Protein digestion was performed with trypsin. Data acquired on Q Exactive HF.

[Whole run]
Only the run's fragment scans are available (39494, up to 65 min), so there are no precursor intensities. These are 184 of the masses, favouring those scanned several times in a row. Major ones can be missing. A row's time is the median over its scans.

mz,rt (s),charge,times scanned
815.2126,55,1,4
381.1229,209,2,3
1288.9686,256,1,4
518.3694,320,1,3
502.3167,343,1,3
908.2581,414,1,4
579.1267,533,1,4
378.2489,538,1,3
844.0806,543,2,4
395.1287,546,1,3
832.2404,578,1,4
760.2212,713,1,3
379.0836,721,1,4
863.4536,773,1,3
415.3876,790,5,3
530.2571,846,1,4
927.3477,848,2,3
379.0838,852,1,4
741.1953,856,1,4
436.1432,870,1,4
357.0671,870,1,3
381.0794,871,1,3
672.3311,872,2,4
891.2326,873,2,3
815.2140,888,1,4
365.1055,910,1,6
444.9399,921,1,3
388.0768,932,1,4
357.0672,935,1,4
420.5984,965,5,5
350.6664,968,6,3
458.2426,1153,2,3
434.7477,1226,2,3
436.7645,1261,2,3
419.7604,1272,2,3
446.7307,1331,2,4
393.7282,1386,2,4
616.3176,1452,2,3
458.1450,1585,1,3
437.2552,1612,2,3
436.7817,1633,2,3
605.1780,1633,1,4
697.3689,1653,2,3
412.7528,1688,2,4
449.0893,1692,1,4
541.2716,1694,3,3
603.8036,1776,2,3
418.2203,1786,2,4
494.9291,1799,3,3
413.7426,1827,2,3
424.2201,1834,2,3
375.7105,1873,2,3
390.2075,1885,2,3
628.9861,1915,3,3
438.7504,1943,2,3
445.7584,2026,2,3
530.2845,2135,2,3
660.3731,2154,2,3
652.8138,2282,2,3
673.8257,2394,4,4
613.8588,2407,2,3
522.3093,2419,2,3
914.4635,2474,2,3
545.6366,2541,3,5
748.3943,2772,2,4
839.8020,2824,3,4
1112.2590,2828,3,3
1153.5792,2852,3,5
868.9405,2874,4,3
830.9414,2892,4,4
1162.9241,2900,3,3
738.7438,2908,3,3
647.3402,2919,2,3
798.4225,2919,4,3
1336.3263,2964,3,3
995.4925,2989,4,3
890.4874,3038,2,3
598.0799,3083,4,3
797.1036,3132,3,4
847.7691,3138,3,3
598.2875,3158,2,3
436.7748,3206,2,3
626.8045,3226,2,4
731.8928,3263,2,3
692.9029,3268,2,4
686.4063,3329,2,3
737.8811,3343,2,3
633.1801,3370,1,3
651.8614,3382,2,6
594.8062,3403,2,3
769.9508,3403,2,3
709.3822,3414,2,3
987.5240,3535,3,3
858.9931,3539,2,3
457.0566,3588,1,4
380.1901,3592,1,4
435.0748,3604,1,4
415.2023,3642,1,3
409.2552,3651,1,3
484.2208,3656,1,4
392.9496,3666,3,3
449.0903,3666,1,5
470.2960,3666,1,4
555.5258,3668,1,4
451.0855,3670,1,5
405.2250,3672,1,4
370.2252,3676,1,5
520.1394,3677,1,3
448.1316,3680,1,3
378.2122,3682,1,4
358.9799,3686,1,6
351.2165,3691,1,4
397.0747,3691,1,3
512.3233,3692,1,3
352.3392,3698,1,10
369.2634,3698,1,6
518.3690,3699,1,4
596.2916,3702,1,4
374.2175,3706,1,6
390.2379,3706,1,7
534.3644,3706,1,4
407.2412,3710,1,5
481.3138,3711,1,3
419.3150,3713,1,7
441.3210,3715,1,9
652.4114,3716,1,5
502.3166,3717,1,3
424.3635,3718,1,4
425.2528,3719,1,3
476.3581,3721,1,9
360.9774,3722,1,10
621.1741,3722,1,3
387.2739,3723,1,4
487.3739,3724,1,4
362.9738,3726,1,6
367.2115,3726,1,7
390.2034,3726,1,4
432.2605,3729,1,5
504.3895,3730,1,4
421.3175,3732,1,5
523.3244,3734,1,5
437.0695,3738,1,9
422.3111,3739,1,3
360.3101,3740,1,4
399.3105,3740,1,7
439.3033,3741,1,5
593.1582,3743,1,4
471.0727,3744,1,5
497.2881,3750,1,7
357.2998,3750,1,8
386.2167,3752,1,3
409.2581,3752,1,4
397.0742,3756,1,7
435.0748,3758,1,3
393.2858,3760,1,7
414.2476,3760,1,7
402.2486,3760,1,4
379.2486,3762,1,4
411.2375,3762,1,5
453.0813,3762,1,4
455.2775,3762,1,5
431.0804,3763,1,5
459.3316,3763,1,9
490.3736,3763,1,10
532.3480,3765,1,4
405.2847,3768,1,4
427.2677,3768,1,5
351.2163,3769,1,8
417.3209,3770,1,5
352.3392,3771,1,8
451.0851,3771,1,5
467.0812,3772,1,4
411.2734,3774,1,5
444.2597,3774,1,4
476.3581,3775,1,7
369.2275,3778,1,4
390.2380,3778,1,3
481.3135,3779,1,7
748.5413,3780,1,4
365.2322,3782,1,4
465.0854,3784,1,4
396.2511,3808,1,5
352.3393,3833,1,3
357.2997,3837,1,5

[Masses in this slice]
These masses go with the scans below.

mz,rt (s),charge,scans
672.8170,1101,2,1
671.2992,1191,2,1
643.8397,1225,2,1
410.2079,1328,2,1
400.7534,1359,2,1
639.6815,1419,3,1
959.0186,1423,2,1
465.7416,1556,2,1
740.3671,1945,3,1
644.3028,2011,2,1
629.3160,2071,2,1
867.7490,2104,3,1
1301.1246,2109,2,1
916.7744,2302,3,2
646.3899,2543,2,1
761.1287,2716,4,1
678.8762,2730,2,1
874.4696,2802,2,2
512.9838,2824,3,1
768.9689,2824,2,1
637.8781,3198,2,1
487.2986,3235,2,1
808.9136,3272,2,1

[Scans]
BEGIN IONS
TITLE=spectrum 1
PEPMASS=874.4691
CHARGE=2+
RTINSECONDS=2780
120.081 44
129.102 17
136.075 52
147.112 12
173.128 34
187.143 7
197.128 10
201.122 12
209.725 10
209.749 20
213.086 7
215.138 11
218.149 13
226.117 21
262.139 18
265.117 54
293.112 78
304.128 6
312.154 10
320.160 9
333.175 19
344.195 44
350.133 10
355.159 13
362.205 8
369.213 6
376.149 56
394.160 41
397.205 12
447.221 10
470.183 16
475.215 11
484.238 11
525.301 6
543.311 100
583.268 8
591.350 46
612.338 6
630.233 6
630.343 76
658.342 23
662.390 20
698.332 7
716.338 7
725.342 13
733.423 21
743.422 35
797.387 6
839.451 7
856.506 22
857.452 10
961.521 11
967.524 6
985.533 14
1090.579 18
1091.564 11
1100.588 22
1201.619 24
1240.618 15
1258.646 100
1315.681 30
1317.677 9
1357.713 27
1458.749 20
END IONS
Matched peaks: 147.112 -> y1 +K; 218.149 -> y2 +A; 591.350 -> y5 +PYI; 662.390 -> y6 +A; 733.423 -> y7 +A; 961.521 -> y9 +DI; 1090.579 -> y10 +E; 1315.681 -> y12 +PQ; 658.342 -> y12^2; 215.138 -> b2 +LT; 362.205 -> b3 +F; 129.102 -> y1-18; 201.122 -> y2-17; 1201.619 -> y11-17; 197.128 -> b2-18; 344.195 -> b3-18; 187.143 -> a2; 320.160 -> internal TFA; 355.159 -> internal PQE; 470.183 -> internal PQED; 583.268 -> internal PQEDI; 120.081 -> imm. F; 136.075 -> imm. Y
Top hit: LTFAPQEDIAAPYIAK
Match confidence: 99%

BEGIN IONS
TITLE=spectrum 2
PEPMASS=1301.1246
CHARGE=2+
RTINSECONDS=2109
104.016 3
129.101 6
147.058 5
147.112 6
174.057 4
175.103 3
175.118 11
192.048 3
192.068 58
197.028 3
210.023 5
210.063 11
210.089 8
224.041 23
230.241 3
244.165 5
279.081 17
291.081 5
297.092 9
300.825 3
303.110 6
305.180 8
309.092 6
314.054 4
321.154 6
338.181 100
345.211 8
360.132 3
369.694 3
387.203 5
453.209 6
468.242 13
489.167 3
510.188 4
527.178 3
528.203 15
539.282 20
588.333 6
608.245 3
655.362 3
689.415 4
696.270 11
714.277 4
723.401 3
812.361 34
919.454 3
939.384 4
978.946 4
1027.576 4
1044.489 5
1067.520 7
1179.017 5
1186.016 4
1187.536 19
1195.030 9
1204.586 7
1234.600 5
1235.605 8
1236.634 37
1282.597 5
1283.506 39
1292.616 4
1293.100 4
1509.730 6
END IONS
Matched peaks: 147.112 -> y1 +K; 305.180 -> y3 +GT; 468.242 -> y4 +Y; 539.282 -> y5 +A; 723.401 -> y7 +AI; 1067.520 -> y10 +SEQ; 1204.586 -> y11 +H; 1509.730 -> y14 +GTF; 1195.030 -> y22^2; 387.203 -> b3 +VIC[+71.0371]; 129.101 -> y1-18; 1186.016 -> y22-18^2; 1292.616 -> prec-17^2
Top hit: VIC[+71.0371]QGFTGSQGTFHSEQAIAYGTK
Match confidence: 90%

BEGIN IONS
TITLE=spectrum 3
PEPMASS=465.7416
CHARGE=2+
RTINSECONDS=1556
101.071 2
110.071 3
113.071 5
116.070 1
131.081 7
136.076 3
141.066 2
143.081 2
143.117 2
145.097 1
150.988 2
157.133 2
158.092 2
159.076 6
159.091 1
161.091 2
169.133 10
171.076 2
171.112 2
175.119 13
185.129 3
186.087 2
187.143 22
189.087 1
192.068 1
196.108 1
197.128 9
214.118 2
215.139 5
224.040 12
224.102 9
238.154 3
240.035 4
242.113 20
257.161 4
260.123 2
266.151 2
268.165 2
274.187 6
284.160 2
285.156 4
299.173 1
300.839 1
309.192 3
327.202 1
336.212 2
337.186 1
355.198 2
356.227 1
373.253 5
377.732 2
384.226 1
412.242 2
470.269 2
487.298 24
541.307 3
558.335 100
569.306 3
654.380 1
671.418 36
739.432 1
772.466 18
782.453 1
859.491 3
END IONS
Matched peaks: no ion series assigned
Top hit: unassigned
A peptide near this m/z would explain some peaks: ASTIANVVR, 2+, precursor 465.77. Ions: 159.076 -> b2; 175.119 -> y1; 260.123 -> b3; 274.187 -> y2; 373.253 -> y3; 487.298 -> y4; 558.335 -> y5; 671.418 -> y6; 772.466 -> y7

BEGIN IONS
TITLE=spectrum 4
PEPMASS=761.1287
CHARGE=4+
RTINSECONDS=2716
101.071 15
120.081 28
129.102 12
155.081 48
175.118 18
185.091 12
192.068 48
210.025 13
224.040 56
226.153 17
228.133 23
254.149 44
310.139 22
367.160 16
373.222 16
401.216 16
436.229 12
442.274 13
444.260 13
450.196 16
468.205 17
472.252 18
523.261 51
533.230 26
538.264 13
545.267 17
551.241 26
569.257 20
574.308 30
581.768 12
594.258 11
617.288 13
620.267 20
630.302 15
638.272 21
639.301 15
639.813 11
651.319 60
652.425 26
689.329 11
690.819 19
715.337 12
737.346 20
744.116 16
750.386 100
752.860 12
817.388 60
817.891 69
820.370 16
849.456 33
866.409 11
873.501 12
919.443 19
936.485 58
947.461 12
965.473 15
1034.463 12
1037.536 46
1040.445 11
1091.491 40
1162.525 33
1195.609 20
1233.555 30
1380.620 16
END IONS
Matched peaks: 175.118 -> y1 +R; 574.308 -> y4 +HVY; 689.329 -> y5 +D; 820.370 -> y6 +M; 919.443 -> y7 +V; 1034.463 -> y8 +D; 1091.491 -> y9 +G; 1162.525 -> y10 +A; 581.768 -> y10^2; 1233.555 -> y11 +A; 617.288 -> y11^2; 1380.620 -> y12 +F; 690.819 -> y12^2; 817.388 -> y15^2 +PGV; 545.267 -> y15^3; 228.133 -> b2 +VQ; 965.473 -> b10; 947.461 -> b10-18; 538.264 -> b11-18^2; 639.813 -> b13-17^2; 254.149 -> internal PGV; 401.216 -> internal PGVF; 472.252 -> internal PGVFA; 101.071 -> imm. Q; 120.081 -> imm. F; 817.891 -> y15^2 isotope
Top hit: VQSGIHGNATQTTIPGVFAAGDVMDHVYR
Match confidence: 98%

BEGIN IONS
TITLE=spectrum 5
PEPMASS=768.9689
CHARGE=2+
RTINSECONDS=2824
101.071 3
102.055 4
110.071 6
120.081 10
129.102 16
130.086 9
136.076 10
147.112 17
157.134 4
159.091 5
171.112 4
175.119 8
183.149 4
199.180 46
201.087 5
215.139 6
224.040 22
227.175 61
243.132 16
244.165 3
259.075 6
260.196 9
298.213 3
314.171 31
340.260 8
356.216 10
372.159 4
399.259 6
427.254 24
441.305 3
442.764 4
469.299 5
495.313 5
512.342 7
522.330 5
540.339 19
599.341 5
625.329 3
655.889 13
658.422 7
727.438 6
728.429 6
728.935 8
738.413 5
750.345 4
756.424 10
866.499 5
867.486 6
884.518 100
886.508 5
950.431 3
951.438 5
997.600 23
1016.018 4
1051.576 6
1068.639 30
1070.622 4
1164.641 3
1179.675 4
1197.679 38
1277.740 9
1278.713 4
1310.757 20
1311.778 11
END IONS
Matched peaks: 147.112 -> y1 +K; 260.196 -> y2 +L; 658.422 -> y5 +RLE; 884.518 -> y7 +PE; 442.764 -> y7^2; 997.600 -> y8 +I; 1068.639 -> y9 +A; 1197.679 -> y10 +E; 599.341 -> y10^2; 1310.757 -> y11 +I; 655.889 -> y11^2; 227.175 -> b2 +LL; 340.260 -> b3 +I; 469.299 -> b4 +E; 540.339 -> b5 +A; 1277.740 -> b11; 129.102 -> y1-18; 130.086 -> y1-17; 866.499 -> y7-18; 867.486 -> y7-17; 1179.675 -> y10-18; 522.330 -> b5-18; 199.180 -> a2; 441.305 -> a4; 512.342 -> a5; 201.087 -> internal EA; 215.139 -> internal IE-28; 243.132 -> internal IE; 314.171 -> internal IEA; 356.216 -> internal LIE; 427.254 -> internal LIEA; 625.329 -> internal PERLE; 738.413 -> internal PERLEL; 102.055 -> imm. E
Top hit: LLIEAIPERLELK
Match confidence: 99%

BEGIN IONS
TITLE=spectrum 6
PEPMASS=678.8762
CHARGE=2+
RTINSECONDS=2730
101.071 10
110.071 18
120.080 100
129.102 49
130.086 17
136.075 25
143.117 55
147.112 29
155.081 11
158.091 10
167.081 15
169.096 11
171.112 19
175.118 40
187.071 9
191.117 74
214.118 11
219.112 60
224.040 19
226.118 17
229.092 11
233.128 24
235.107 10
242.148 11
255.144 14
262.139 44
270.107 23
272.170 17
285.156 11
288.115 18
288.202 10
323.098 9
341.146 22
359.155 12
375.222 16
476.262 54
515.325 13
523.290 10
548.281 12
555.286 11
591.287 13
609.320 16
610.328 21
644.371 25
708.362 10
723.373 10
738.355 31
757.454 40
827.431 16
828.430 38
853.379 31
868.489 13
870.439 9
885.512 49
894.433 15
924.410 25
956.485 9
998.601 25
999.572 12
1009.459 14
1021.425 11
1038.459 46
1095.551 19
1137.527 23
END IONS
Matched peaks: 175.118 -> y1 +R; 288.202 -> y2 +L; 515.325 -> y4 +QV; 644.371 -> y5 +E; 757.454 -> y6 +L; 885.512 -> y7 +Q; 998.601 -> y8 +L; 187.071 -> b2 +AD; 288.115 -> b3 +T; 359.155 -> b4 +A; 158.091 -> y1-17; 868.489 -> y7-17; 270.107 -> b3-18; 341.146 -> b4-18; 101.071 -> imm. Q
Top hit: ADTALQLEQVLR
Match confidence: 99%

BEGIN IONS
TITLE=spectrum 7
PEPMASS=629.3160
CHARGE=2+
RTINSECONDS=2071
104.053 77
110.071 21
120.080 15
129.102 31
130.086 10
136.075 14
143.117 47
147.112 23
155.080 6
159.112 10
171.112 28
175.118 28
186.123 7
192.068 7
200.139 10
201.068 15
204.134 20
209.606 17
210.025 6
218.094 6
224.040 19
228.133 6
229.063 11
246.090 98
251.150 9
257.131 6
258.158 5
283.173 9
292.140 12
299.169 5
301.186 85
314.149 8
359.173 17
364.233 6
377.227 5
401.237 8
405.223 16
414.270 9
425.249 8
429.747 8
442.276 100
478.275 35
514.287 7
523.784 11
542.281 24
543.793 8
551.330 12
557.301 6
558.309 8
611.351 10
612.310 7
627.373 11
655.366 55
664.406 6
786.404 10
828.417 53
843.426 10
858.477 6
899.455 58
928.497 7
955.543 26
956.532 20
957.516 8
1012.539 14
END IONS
Matched peaks: 175.118 -> y1 +R; 442.276 -> y4 +PAV; 557.301 -> y5 +D; 828.417 -> y8 +GDV; 899.455 -> y9 +A; 1012.539 -> y10 +I; 246.090 -> b2 +MN; 359.173 -> b3 +I; 425.249 -> y4-17; 229.063 -> b2-17; 218.094 -> a2; 299.169 -> internal NIA; 104.053 -> imm. M
Top hit: MNIAGDVDPAVR
Match confidence: 85%

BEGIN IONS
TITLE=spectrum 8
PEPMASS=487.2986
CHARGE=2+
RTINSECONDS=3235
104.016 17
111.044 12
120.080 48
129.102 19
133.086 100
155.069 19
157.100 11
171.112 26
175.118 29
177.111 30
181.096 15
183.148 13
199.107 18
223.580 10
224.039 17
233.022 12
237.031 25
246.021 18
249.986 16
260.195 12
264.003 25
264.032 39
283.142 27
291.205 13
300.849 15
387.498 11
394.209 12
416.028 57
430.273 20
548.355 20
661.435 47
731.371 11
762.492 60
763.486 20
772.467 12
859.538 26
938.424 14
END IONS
Matched peaks: no ion series assigned
Top hit: unknown

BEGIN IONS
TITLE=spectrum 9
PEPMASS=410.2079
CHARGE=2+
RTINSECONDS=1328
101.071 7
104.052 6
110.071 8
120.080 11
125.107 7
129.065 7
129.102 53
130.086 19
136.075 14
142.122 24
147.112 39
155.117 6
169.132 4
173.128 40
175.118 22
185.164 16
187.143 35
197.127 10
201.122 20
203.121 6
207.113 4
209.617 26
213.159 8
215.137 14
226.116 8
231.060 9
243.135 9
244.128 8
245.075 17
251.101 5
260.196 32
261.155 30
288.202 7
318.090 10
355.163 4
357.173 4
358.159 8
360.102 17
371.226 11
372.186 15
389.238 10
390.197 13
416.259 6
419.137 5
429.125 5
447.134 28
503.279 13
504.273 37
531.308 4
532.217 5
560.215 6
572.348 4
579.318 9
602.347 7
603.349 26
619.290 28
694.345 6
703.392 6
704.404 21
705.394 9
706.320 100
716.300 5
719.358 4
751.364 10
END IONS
Matched peaks: 147.112 -> y1 +K; 260.196 -> y2 +L; 389.238 -> y3 +E; 619.290 -> y5 +DD; 706.320 -> y6 +S; 201.122 -> b2 +LS; 560.215 -> b5 +DDE; 129.102 -> y1-18; 130.086 -> y1-17; 371.226 -> y3-18; 173.128 -> a2; 318.090 -> internal SDD; 358.159 -> internal DEL; 360.102 -> internal DDE; 447.134 -> internal SDDE
Top hit: LSDDELK
Match confidence: 99%

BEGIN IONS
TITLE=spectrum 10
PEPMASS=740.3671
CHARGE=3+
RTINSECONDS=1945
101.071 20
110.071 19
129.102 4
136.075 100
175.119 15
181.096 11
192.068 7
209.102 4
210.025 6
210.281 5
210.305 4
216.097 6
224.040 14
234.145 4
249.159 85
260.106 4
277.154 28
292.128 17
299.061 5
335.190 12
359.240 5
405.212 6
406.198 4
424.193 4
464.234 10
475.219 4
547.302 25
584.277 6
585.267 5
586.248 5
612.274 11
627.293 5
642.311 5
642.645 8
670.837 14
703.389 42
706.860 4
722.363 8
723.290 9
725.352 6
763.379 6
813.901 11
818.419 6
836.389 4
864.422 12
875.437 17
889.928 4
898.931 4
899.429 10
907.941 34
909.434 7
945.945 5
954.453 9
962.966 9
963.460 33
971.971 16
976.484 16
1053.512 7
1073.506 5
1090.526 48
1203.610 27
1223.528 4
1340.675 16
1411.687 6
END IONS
Matched peaks: 175.119 -> y1 +R; 359.240 -> y3 +AL; 547.302 -> y5 +GM; 703.389 -> y7 +GV; 818.419 -> y8 +D; 875.437 -> y9 +G; 976.484 -> y10 +T; 1090.526 -> y11 +N; 1203.610 -> y12 +I; 1340.675 -> y13 +H; 670.837 -> y13^2; 763.379 -> y15^2 +NA; 813.901 -> y16^2 +T; 864.422 -> y17^2 +T; 907.941 -> y18^2 +S; 971.971 -> y19^2 +Q; 1053.512 -> y20^2 +Y; 277.154 -> b2 +IY; 405.212 -> b3 +Q; 1073.506 -> y11-17; 898.931 -> y18-18^2; 899.429 -> y18-17^2; 962.966 -> y19-18^2; 963.460 -> y19-17^2; 475.219 -> b4-17; 249.159 -> a2; 209.102 -> internal AH; 216.097 -> internal QS; 260.106 -> internal GMA; 292.128 -> internal YQ; 424.193 -> internal TNAH; 101.071 -> imm. Q; 110.071 -> imm. H; 136.075 -> imm. Y
Top hit: IYQSTTNAHINTGDGVGMALR
Match confidence: 99%

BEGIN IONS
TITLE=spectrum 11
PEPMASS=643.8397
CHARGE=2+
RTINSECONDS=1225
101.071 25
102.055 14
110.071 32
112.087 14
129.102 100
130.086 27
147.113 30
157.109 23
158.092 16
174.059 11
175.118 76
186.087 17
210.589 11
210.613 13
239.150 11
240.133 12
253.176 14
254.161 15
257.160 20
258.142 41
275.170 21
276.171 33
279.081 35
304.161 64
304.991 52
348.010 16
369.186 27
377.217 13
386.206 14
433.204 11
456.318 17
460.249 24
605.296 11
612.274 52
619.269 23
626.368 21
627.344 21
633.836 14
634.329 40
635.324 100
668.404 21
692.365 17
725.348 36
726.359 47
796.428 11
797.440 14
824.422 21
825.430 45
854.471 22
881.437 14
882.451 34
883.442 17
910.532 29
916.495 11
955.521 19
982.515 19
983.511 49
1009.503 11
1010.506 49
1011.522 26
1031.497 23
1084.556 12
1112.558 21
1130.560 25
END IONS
Matched peaks: 175.118 -> y1 +R; 304.161 -> y2 +E; 433.204 -> y3 +E; 619.269 -> y5 +GE; 1031.497 -> y9; 1130.560 -> y10 +V; 668.404 -> b6; 854.471 -> b8 +GE; 983.511 -> b9 +E; 1112.558 -> b10 +E; 157.109 -> y1-18; 158.092 -> y1-17; 239.150 -> b2-17; 955.521 -> a9; 1084.556 -> a10; 635.324 -> prec-17^2; 102.055 -> imm. E; 112.087 -> imm. R-17
Top hit: RVVLAEGEEER
Match confidence: 99%
Probable co-eluting peptide: RPDAGDIVGQQK, 2+, precursor 642.34. Ions: 147.113 -> y1; 254.161 -> b2; 275.170 -> y2; 369.186 -> b3; 460.249 -> y4; 612.274 -> b6; 824.422 -> b8; 1009.503 -> b10

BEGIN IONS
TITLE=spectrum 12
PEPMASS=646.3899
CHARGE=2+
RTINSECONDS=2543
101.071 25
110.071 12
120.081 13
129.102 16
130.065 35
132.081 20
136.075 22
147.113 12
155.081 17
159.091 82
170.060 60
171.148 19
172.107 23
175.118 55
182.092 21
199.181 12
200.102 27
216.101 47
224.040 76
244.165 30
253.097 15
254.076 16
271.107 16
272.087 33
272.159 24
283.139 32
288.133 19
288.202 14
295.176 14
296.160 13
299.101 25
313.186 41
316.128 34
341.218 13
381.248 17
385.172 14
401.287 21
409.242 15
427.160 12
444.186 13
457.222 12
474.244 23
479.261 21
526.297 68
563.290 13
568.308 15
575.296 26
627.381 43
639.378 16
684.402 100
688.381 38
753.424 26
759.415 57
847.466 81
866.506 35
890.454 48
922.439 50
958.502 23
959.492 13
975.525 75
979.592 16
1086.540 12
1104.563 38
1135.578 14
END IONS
Matched peaks: 147.113 -> y1 +K; 244.165 -> y2 +P; 526.297 -> y5 +PGQ; 639.378 -> y6 +L; 753.424 -> y7 +N; 866.506 -> y8 +I; 979.592 -> y9 +I; 200.102 -> b2 +QA; 313.186 -> b3 +L; 129.102 -> y1-18; 182.092 -> b2-18; 295.176 -> b3-18; 296.160 -> b3-17; 409.242 -> b4-17; 101.071 -> a1; 172.107 -> a2; 283.139 -> internal PGQ; 341.218 -> internal IIN
Top hit: QALIINLPGQPK
Match confidence: 99%
Probable co-eluting peptide: WEQYGPELLR, 2+, precursor 645.83. Ions: 175.118 -> y1; 288.202 -> y2; 316.128 -> b2; 401.287 -> y3; 444.186 -> b3; 627.381 -> y5; 684.402 -> y6; 847.466 -> y7; 975.525 -> y8; 1104.563 -> y9

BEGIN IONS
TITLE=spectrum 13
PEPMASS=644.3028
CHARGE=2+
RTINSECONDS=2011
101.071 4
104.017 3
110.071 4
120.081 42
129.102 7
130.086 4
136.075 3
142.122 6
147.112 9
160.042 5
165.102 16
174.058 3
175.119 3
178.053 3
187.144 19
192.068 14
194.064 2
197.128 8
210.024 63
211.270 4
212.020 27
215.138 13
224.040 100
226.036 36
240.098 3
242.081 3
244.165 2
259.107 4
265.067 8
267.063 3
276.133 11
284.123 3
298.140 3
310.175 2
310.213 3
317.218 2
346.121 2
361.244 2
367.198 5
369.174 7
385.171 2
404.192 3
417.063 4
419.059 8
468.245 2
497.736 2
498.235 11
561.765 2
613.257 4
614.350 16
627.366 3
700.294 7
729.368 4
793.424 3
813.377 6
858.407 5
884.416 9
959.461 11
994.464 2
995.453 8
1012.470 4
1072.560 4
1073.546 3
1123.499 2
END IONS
Matched peaks: 147.112 -> y1 +K; 310.175 -> y2 +Y; 367.198 -> y3 +G; 498.235 -> y4 +M; 613.257 -> y5 +D; 700.294 -> y6 +S; 813.377 -> y7 +L; 884.416 -> y8 +A; 1012.470 -> y9 +Q; 276.133 -> b2 +FQ; 404.192 -> b3 +Q; 129.102 -> y1-18; 130.086 -> y1-17; 994.464 -> y9-18; 995.453 -> y9-17; 497.736 -> y9-18^2; 561.765 -> y10-18^2; 259.107 -> b2-17; 101.071 -> imm. Q; 120.081 -> imm. F; 136.075 -> imm. Y
Top hit: FQQALSDMGYK
Match confidence: 99%

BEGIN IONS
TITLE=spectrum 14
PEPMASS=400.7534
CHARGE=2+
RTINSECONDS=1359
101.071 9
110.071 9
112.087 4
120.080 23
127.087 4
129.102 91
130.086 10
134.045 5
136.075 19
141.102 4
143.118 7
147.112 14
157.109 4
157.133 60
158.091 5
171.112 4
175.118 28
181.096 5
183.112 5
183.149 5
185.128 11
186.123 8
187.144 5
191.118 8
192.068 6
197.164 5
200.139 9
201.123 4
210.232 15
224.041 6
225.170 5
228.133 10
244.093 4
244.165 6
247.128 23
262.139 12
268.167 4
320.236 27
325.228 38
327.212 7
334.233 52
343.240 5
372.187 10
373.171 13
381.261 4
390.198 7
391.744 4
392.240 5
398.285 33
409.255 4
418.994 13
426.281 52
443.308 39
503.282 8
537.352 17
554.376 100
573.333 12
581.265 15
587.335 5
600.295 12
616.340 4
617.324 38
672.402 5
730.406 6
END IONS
Matched peaks: no ion series assigned
Top hit: no peptide assigned

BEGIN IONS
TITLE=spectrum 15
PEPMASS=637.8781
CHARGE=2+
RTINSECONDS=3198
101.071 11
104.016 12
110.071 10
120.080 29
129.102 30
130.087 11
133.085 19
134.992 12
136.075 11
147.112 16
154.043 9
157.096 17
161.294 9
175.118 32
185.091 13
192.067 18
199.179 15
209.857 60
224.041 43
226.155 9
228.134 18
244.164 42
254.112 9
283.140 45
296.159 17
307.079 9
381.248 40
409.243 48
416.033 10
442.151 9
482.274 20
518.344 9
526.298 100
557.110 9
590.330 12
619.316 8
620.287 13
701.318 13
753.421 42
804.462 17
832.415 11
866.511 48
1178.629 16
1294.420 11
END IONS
Relative to scan 12, the neutral mass is about 17.02 Da lighter. The peaks in common include that scan's y1, y2, y5, y7 and y8. Moved by the same mass: that scan's b3 to 296.159.
Matched peaks: 147.112 -> y1 +K; 244.164 -> y2 +P; 526.298 -> y5 +PGQ; 753.421 -> y7 +NL; 866.511 -> y8 +I; 296.159 -> b3 +(pyro)-QAL; 409.243 -> b4 +I; 129.102 -> y1-18; 130.087 -> y1-17; 226.155 -> y2-18; 381.248 -> a4; 283.140 -> internal PGQ; 101.071 -> imm. Q
Top hit: (pyro)-QALIINLPGQPK
Match confidence: 99%

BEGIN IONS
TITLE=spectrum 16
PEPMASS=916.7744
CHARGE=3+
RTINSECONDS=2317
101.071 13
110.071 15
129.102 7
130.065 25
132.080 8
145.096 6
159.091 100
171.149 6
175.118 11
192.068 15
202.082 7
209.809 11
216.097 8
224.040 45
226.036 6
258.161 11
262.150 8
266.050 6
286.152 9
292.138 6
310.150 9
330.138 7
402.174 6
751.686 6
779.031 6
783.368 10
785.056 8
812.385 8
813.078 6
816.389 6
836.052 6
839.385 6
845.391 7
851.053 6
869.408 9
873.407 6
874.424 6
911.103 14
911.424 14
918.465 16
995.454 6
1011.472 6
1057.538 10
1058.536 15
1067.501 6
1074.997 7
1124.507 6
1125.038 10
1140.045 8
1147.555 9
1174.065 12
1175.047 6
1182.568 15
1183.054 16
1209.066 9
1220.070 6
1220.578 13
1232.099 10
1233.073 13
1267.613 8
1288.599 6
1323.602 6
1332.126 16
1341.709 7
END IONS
Matched peaks: no ion series assigned
Top hit: no peptide assigned

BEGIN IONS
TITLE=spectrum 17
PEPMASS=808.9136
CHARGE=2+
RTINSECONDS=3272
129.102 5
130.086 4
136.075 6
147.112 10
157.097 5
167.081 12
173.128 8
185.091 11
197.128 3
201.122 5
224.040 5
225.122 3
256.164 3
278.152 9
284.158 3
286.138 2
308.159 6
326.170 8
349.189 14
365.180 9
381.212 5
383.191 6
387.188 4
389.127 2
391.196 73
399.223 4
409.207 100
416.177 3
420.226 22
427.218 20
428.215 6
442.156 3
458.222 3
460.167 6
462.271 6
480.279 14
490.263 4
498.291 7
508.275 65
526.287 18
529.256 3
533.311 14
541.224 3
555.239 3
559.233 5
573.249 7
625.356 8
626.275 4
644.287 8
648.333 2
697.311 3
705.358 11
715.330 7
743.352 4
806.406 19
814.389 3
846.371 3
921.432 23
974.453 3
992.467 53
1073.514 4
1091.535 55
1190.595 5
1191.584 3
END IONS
Matched peaks: 147.112 -> y1 +K; 278.152 -> y2 +M; 349.189 -> y3 +A; 420.226 -> y4 +A; 533.311 -> y5 +I; 648.333 -> y6 +D; 705.358 -> y7 +G; 806.406 -> y8 +T; 921.432 -> y9 +D; 992.467 -> y10 +A; 1091.535 -> y11 +V; 1190.595 -> y12 +V; 225.122 -> b2 +(pyro)-QL; 326.170 -> b3 +T; 427.218 -> b4 +T; 526.287 -> b5 +V; 625.356 -> b6 +V; 129.102 -> y1-18; 130.086 -> y1-17; 974.453 -> y10-18; 308.159 -> b3-18; 409.207 -> b4-18; 508.275 -> b5-18; 197.128 -> a2; 399.223 -> a4; 498.291 -> a5; 173.128 -> internal TV-28; 201.122 -> internal TV; 256.164 -> internal IAA; 286.138 -> internal VAD; 387.188 -> internal VADT; 389.127 -> internal DTGD
Top hit: (pyro)-QLTTVVADTGDIAAMK
Match confidence: 65%
Other contenders: (pyro)-QITTVVADTGDIAAMK (confidence 30%)

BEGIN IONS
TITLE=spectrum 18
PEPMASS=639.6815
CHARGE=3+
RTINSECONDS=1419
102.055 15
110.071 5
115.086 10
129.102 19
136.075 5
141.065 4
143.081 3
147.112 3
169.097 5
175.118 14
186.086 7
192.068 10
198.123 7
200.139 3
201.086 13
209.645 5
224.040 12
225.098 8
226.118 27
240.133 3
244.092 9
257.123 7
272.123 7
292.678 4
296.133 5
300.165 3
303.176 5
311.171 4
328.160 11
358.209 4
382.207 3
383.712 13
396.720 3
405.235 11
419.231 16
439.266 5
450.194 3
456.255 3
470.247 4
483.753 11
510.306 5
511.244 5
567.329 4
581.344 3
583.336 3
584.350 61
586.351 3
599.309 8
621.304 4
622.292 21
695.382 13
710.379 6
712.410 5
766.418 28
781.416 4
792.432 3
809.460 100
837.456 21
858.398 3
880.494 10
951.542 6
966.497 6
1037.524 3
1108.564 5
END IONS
Matched peaks: 175.118 -> y1 +R; 303.176 -> y3 +AG; 584.350 -> y6 +PAL; 292.678 -> y6^2; 712.410 -> y7 +Q; 809.460 -> y8 +P; 405.235 -> y8^2; 880.494 -> y9 +A; 951.542 -> y10 +A; 186.086 -> b3 +GGA; 257.123 -> b4 +A; 328.160 -> b5 +A; 456.255 -> b6 +K; 695.382 -> b9 +PAA; 766.418 -> b10 +A; 383.712 -> b10^2; 837.456 -> b11 +A; 419.231 -> b11^2; 966.497 -> b12 +E; 483.753 -> b12^2; 1108.564 -> b14 +AA; 567.329 -> y6-17; 792.432 -> y8-17; 396.720 -> y8-17^2; 300.165 -> a5; 115.086 -> internal AA-28; 143.081 -> internal AA; 169.097 -> internal PA; 198.123 -> internal PQ-28; 200.139 -> internal AK; 201.086 -> internal AE; 226.118 -> internal PQ; 240.133 -> internal PAA; 272.123 -> internal AAE; 311.171 -> internal PAAA; 382.207 -> internal PAAAA; 102.055 -> imm. E
Top hit: GGAAAKPAAAAEAAPQPALAGR
Match confidence: 99%

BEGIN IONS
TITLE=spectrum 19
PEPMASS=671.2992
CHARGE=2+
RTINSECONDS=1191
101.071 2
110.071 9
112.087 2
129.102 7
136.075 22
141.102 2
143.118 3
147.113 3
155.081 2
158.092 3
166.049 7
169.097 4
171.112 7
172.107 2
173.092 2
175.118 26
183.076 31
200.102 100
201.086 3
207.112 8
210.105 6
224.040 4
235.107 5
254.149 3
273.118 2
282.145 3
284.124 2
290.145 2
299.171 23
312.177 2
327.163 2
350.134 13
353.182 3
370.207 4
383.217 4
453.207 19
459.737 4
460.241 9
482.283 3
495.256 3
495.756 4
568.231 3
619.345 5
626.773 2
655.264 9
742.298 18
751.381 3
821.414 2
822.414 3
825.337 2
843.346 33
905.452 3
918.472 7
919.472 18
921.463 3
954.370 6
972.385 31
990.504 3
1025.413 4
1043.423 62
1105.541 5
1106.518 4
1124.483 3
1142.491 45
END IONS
Matched peaks: 175.118 -> y1 +R; 290.145 -> y2 +D; 453.207 -> y3 +Y; 568.231 -> y4 +D; 655.264 -> y5 +S; 742.298 -> y6 +S; 843.346 -> y7 +T; 972.385 -> y8 +E; 1043.423 -> y9 +A; 1142.491 -> y10 +V; 200.102 -> b2 +AQ; 299.171 -> b3 +V; 370.207 -> b4 +A; 158.092 -> y1-17; 273.118 -> y2-17; 825.337 -> y7-18; 954.370 -> y8-18; 1025.413 -> y9-18; 1124.483 -> y10-18; 626.773 -> y11-18^2; 183.076 -> b2-17; 282.145 -> b3-17; 353.182 -> b4-17; 172.107 -> a2; 143.118 -> internal VA-28; 171.112 -> internal VA; 173.092 -> internal AE-28; 201.086 -> internal AE; 101.071 -> imm. Q; 112.087 -> imm. R-17; 136.075 -> imm. Y
Top hit: AQVAETSSDYDR
Match confidence: 99%
Probable co-eluting peptide: YADAPAMHVAHR, 2+, precursor 669.82. Ions: 235.107 -> b2; 312.177 -> y2; 350.134 -> b3; 383.217 -> y3; 482.283 -> y4; 619.345 -> y5; 821.414 -> y7; 918.472 -> y8

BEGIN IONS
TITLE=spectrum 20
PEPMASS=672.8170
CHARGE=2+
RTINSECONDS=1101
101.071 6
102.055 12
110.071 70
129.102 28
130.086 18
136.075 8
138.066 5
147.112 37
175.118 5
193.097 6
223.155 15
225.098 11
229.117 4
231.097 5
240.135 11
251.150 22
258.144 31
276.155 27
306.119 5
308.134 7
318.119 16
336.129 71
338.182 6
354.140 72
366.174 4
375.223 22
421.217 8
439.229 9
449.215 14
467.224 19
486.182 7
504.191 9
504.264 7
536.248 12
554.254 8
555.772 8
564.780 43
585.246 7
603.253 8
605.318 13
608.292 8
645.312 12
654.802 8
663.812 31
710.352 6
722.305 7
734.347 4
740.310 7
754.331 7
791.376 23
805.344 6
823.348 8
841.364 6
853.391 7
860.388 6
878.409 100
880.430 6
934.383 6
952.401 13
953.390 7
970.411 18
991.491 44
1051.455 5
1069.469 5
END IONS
Matched peaks: 147.112 -> y1 +K; 276.155 -> y2 +E; 375.223 -> y3 +V; 504.264 -> y4 +E; 605.318 -> y5 +T; 734.347 -> y6 +E; 791.376 -> y7 +G; 878.409 -> y8 +S; 991.491 -> y9 +L; 564.780 -> y10^2 +H; 608.292 -> y11^2 +S; 354.140 -> b3 +ESH; 467.224 -> b4 +L; 554.254 -> b5 +S; 740.310 -> b7 +GE; 841.364 -> b8 +T; 970.411 -> b9 +E; 1069.469 -> b10 +V; 129.102 -> y1-18; 130.086 -> y1-17; 258.144 -> y2-18; 860.388 -> y8-18; 555.772 -> y10-18^2; 336.129 -> b3-18; 449.215 -> b4-18; 536.248 -> b5-18; 722.305 -> b7-18; 823.348 -> b8-18; 952.401 -> b9-18; 1051.455 -> b10-18; 102.055 -> a1; 439.229 -> a4; 663.812 -> prec-18^2; 223.155 -> internal HL-28; 225.098 -> internal SH; 229.117 -> internal EV; 231.097 -> internal ET; 251.150 -> internal HL; 338.182 -> internal SHL; 110.071 -> imm. H
Top hit: ESHLSGETEVEK
Match confidence: 99%

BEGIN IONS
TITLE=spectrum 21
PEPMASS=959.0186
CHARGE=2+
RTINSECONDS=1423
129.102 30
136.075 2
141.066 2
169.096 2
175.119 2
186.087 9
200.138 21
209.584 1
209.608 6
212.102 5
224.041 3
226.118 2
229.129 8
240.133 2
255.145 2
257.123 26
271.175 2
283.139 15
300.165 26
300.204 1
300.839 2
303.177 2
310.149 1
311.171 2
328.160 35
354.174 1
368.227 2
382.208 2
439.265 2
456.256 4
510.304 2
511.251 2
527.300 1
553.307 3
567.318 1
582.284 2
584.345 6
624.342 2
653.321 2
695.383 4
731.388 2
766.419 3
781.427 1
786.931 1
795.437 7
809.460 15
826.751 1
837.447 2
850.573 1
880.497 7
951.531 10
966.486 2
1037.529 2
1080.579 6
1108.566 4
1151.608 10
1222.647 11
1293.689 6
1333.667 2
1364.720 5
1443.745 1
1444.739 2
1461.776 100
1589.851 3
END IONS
Same neutral mass as scan 18, in a different charge state and at about the same time. Recurring here: that scan's b12, b14, y1, y3, y6, y8, y9 and y10.
Matched peaks: 175.119 -> y1 +R; 303.177 -> y3 +AG; 584.345 -> y6 +PAL; 809.460 -> y8 +PQ; 880.497 -> y9 +A; 951.531 -> y10 +A; 1080.579 -> y11 +E; 1151.608 -> y12 +A; 1222.647 -> y13 +A; 1293.689 -> y14 +A; 1364.720 -> y15 +A; 1461.776 -> y16 +P; 731.388 -> y16^2; 1589.851 -> y17 +K; 795.437 -> y17^2; 186.087 -> b3 +GGA; 257.123 -> b4 +A; 328.160 -> b5 +A; 456.256 -> b6 +K; 553.307 -> b7 +P; 624.342 -> b8 +A; 695.383 -> b9 +A; 766.419 -> b10 +A; 837.447 -> b11 +A; 966.486 -> b12 +E; 1037.529 -> b13 +A; 1108.566 -> b14 +A; 1333.667 -> b16 +PQ; 567.318 -> y6-17; 1443.745 -> y16-18; 1444.739 -> y16-17; 786.931 -> y17-17^2; 310.149 -> b5-18; 229.129 -> a4; 300.165 -> a5; 169.096 -> internal PA; 200.138 -> internal AK; 226.118 -> internal PQ; 240.133 -> internal PAA; 271.175 -> internal AAK; 311.171 -> internal PAAA; 368.227 -> internal AAKP; 382.208 -> internal PAAAA; 511.251 -> internal PAAAAE
Top hit: GGAAAKPAAAAEAAPQPALAGR
Match confidence: 99%

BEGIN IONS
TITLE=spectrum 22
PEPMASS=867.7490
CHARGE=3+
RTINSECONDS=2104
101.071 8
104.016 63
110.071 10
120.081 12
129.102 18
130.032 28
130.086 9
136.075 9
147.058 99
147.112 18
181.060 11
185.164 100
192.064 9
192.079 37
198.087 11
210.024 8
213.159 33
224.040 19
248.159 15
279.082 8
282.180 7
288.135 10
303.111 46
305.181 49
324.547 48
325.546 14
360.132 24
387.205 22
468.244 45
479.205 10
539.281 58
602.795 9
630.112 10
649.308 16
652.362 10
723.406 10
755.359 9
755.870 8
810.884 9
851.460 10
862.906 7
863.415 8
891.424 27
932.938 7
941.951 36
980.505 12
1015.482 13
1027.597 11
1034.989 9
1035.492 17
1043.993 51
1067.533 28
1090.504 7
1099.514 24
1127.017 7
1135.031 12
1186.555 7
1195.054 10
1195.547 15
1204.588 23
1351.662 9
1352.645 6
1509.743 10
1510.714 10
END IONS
The same neutral mass as scan 2, at another charge and at about the same time. Recurring here: scan 2's y3, y4, y5, y7, y10, y11, y14 and y22^2.
Matched peaks: 147.112 -> y1 +K; 248.159 -> y2 +T; 305.181 -> y3 +G; 468.244 -> y4 +Y; 539.281 -> y5 +A; 652.362 -> y6 +I; 723.406 -> y7 +A; 851.460 -> y8 +Q; 980.505 -> y9 +E; 1067.533 -> y10 +S; 1204.588 -> y11 +H; 602.795 -> y11^2; 1351.662 -> y12 +F; 1509.743 -> y14 +GT; 862.906 -> y16^2 +SQ; 891.424 -> y17^2 +G; 941.951 -> y18^2 +T; 1015.482 -> y19^2 +F; 1043.993 -> y20^2 +G; 1195.054 -> y22^2 +C[+71.0371]Q; 213.159 -> b2 +VI; 387.205 -> b3 +C[+71.0371]; 129.102 -> y1-18; 130.086 -> y1-17; 810.884 -> y15-17^2; 932.938 -> y18-18^2; 1034.989 -> y20-18^2; 1099.514 -> y21-17^2; 185.164 -> a2; 288.135 -> internal IC[+71.0371]; 303.111 -> internal C[+71.0371]Q; 360.132 -> internal C[+71.0371]QG; 101.071 -> imm. Q; 110.071 -> imm. H; 120.081 -> imm. F; 136.075 -> imm. Y; 863.415 -> y16^2 isotope; 1035.492 -> y20-18^2 isotope; 1195.547 -> y22^2 isotope
Top hit: VIC[+71.0371]QGFTGSQGTFHSEQAIAYGTK
Match confidence: 90%

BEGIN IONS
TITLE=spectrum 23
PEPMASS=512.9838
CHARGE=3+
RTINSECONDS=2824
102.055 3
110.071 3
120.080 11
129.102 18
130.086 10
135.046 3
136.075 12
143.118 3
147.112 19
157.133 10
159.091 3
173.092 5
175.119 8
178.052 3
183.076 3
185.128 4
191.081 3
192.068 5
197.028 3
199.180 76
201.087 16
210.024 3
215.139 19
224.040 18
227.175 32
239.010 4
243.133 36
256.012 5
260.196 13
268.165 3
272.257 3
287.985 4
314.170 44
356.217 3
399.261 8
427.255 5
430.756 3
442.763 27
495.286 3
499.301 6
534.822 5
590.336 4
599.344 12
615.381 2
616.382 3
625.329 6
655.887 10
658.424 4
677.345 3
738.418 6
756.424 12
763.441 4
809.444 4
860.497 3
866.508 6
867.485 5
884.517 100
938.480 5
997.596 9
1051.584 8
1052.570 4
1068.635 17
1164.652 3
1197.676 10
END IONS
Same neutral mass as scan 5, in a different charge state and at about the same time. Recurring here: scan 5's y5, y7, y7^2, y8, y9, y10, y10^2 and y11^2.
Matched peaks: 147.112 -> y1 +K; 260.196 -> y2 +L; 658.424 -> y5 +RLE; 884.517 -> y7 +PE; 442.763 -> y7^2; 997.596 -> y8 +I; 499.301 -> y8^2; 1068.635 -> y9 +A; 534.822 -> y9^2; 1197.676 -> y10 +E; 599.344 -> y10^2; 655.887 -> y11^2 +I; 227.175 -> b2 +LL; 129.102 -> y1-18; 130.086 -> y1-17; 866.508 -> y7-18; 867.485 -> y7-17; 590.336 -> y10-18^2; 199.180 -> a2; 157.133 -> internal AI-28; 173.092 -> internal EA-28; 183.076 -> internal EA-18; 185.128 -> internal AI; 201.087 -> internal EA; 215.139 -> internal IE-28; 243.133 -> internal IE; 314.170 -> internal IEA; 356.217 -> internal LIE; 427.255 -> internal LIEA; 625.329 -> internal PERLE; 102.055 -> imm. E
Top hit: LLIEAIPERLELK
Match confidence: 99%

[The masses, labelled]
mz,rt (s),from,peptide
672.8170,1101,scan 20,ESHLSGETEVEK
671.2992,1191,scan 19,AQVAETSSDYDR
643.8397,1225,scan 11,RVVLAEGEEER
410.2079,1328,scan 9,LSDDELK
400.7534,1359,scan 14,unlabelled
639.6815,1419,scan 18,GGAAAKPAAAAEAAPQPALAGR
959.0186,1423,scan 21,GGAAAKPAAAAEAAPQPALAGR
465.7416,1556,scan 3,unlabelled
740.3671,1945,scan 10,IYQSTTNAHINTGDGVGMALR
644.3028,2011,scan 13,FQQALSDMGYK
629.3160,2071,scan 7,MNIAGDVDPAVR
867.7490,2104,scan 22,VIC[+71.0371]QGFTGSQGTFHSEQAIAYGTK
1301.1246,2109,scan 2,VIC[+71.0371]QGFTGSQGTFHSEQAIAYGTK
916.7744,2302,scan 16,unlabelled
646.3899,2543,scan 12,QALIINLPGQPK
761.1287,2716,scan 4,VQSGIHGNATQTTIPGVFAAGDVMDHVYR
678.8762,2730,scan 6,ADTALQLEQVLR
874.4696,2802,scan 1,LTFAPQEDIAAPYIAK
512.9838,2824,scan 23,LLIEAIPERLELK
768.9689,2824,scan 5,LLIEAIPERLELK
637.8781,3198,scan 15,(pyro)-QALIINLPGQPK
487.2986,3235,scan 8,unlabelled
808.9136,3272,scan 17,(pyro)-QLTTVVADTGDIAAMK (I or L uncertain)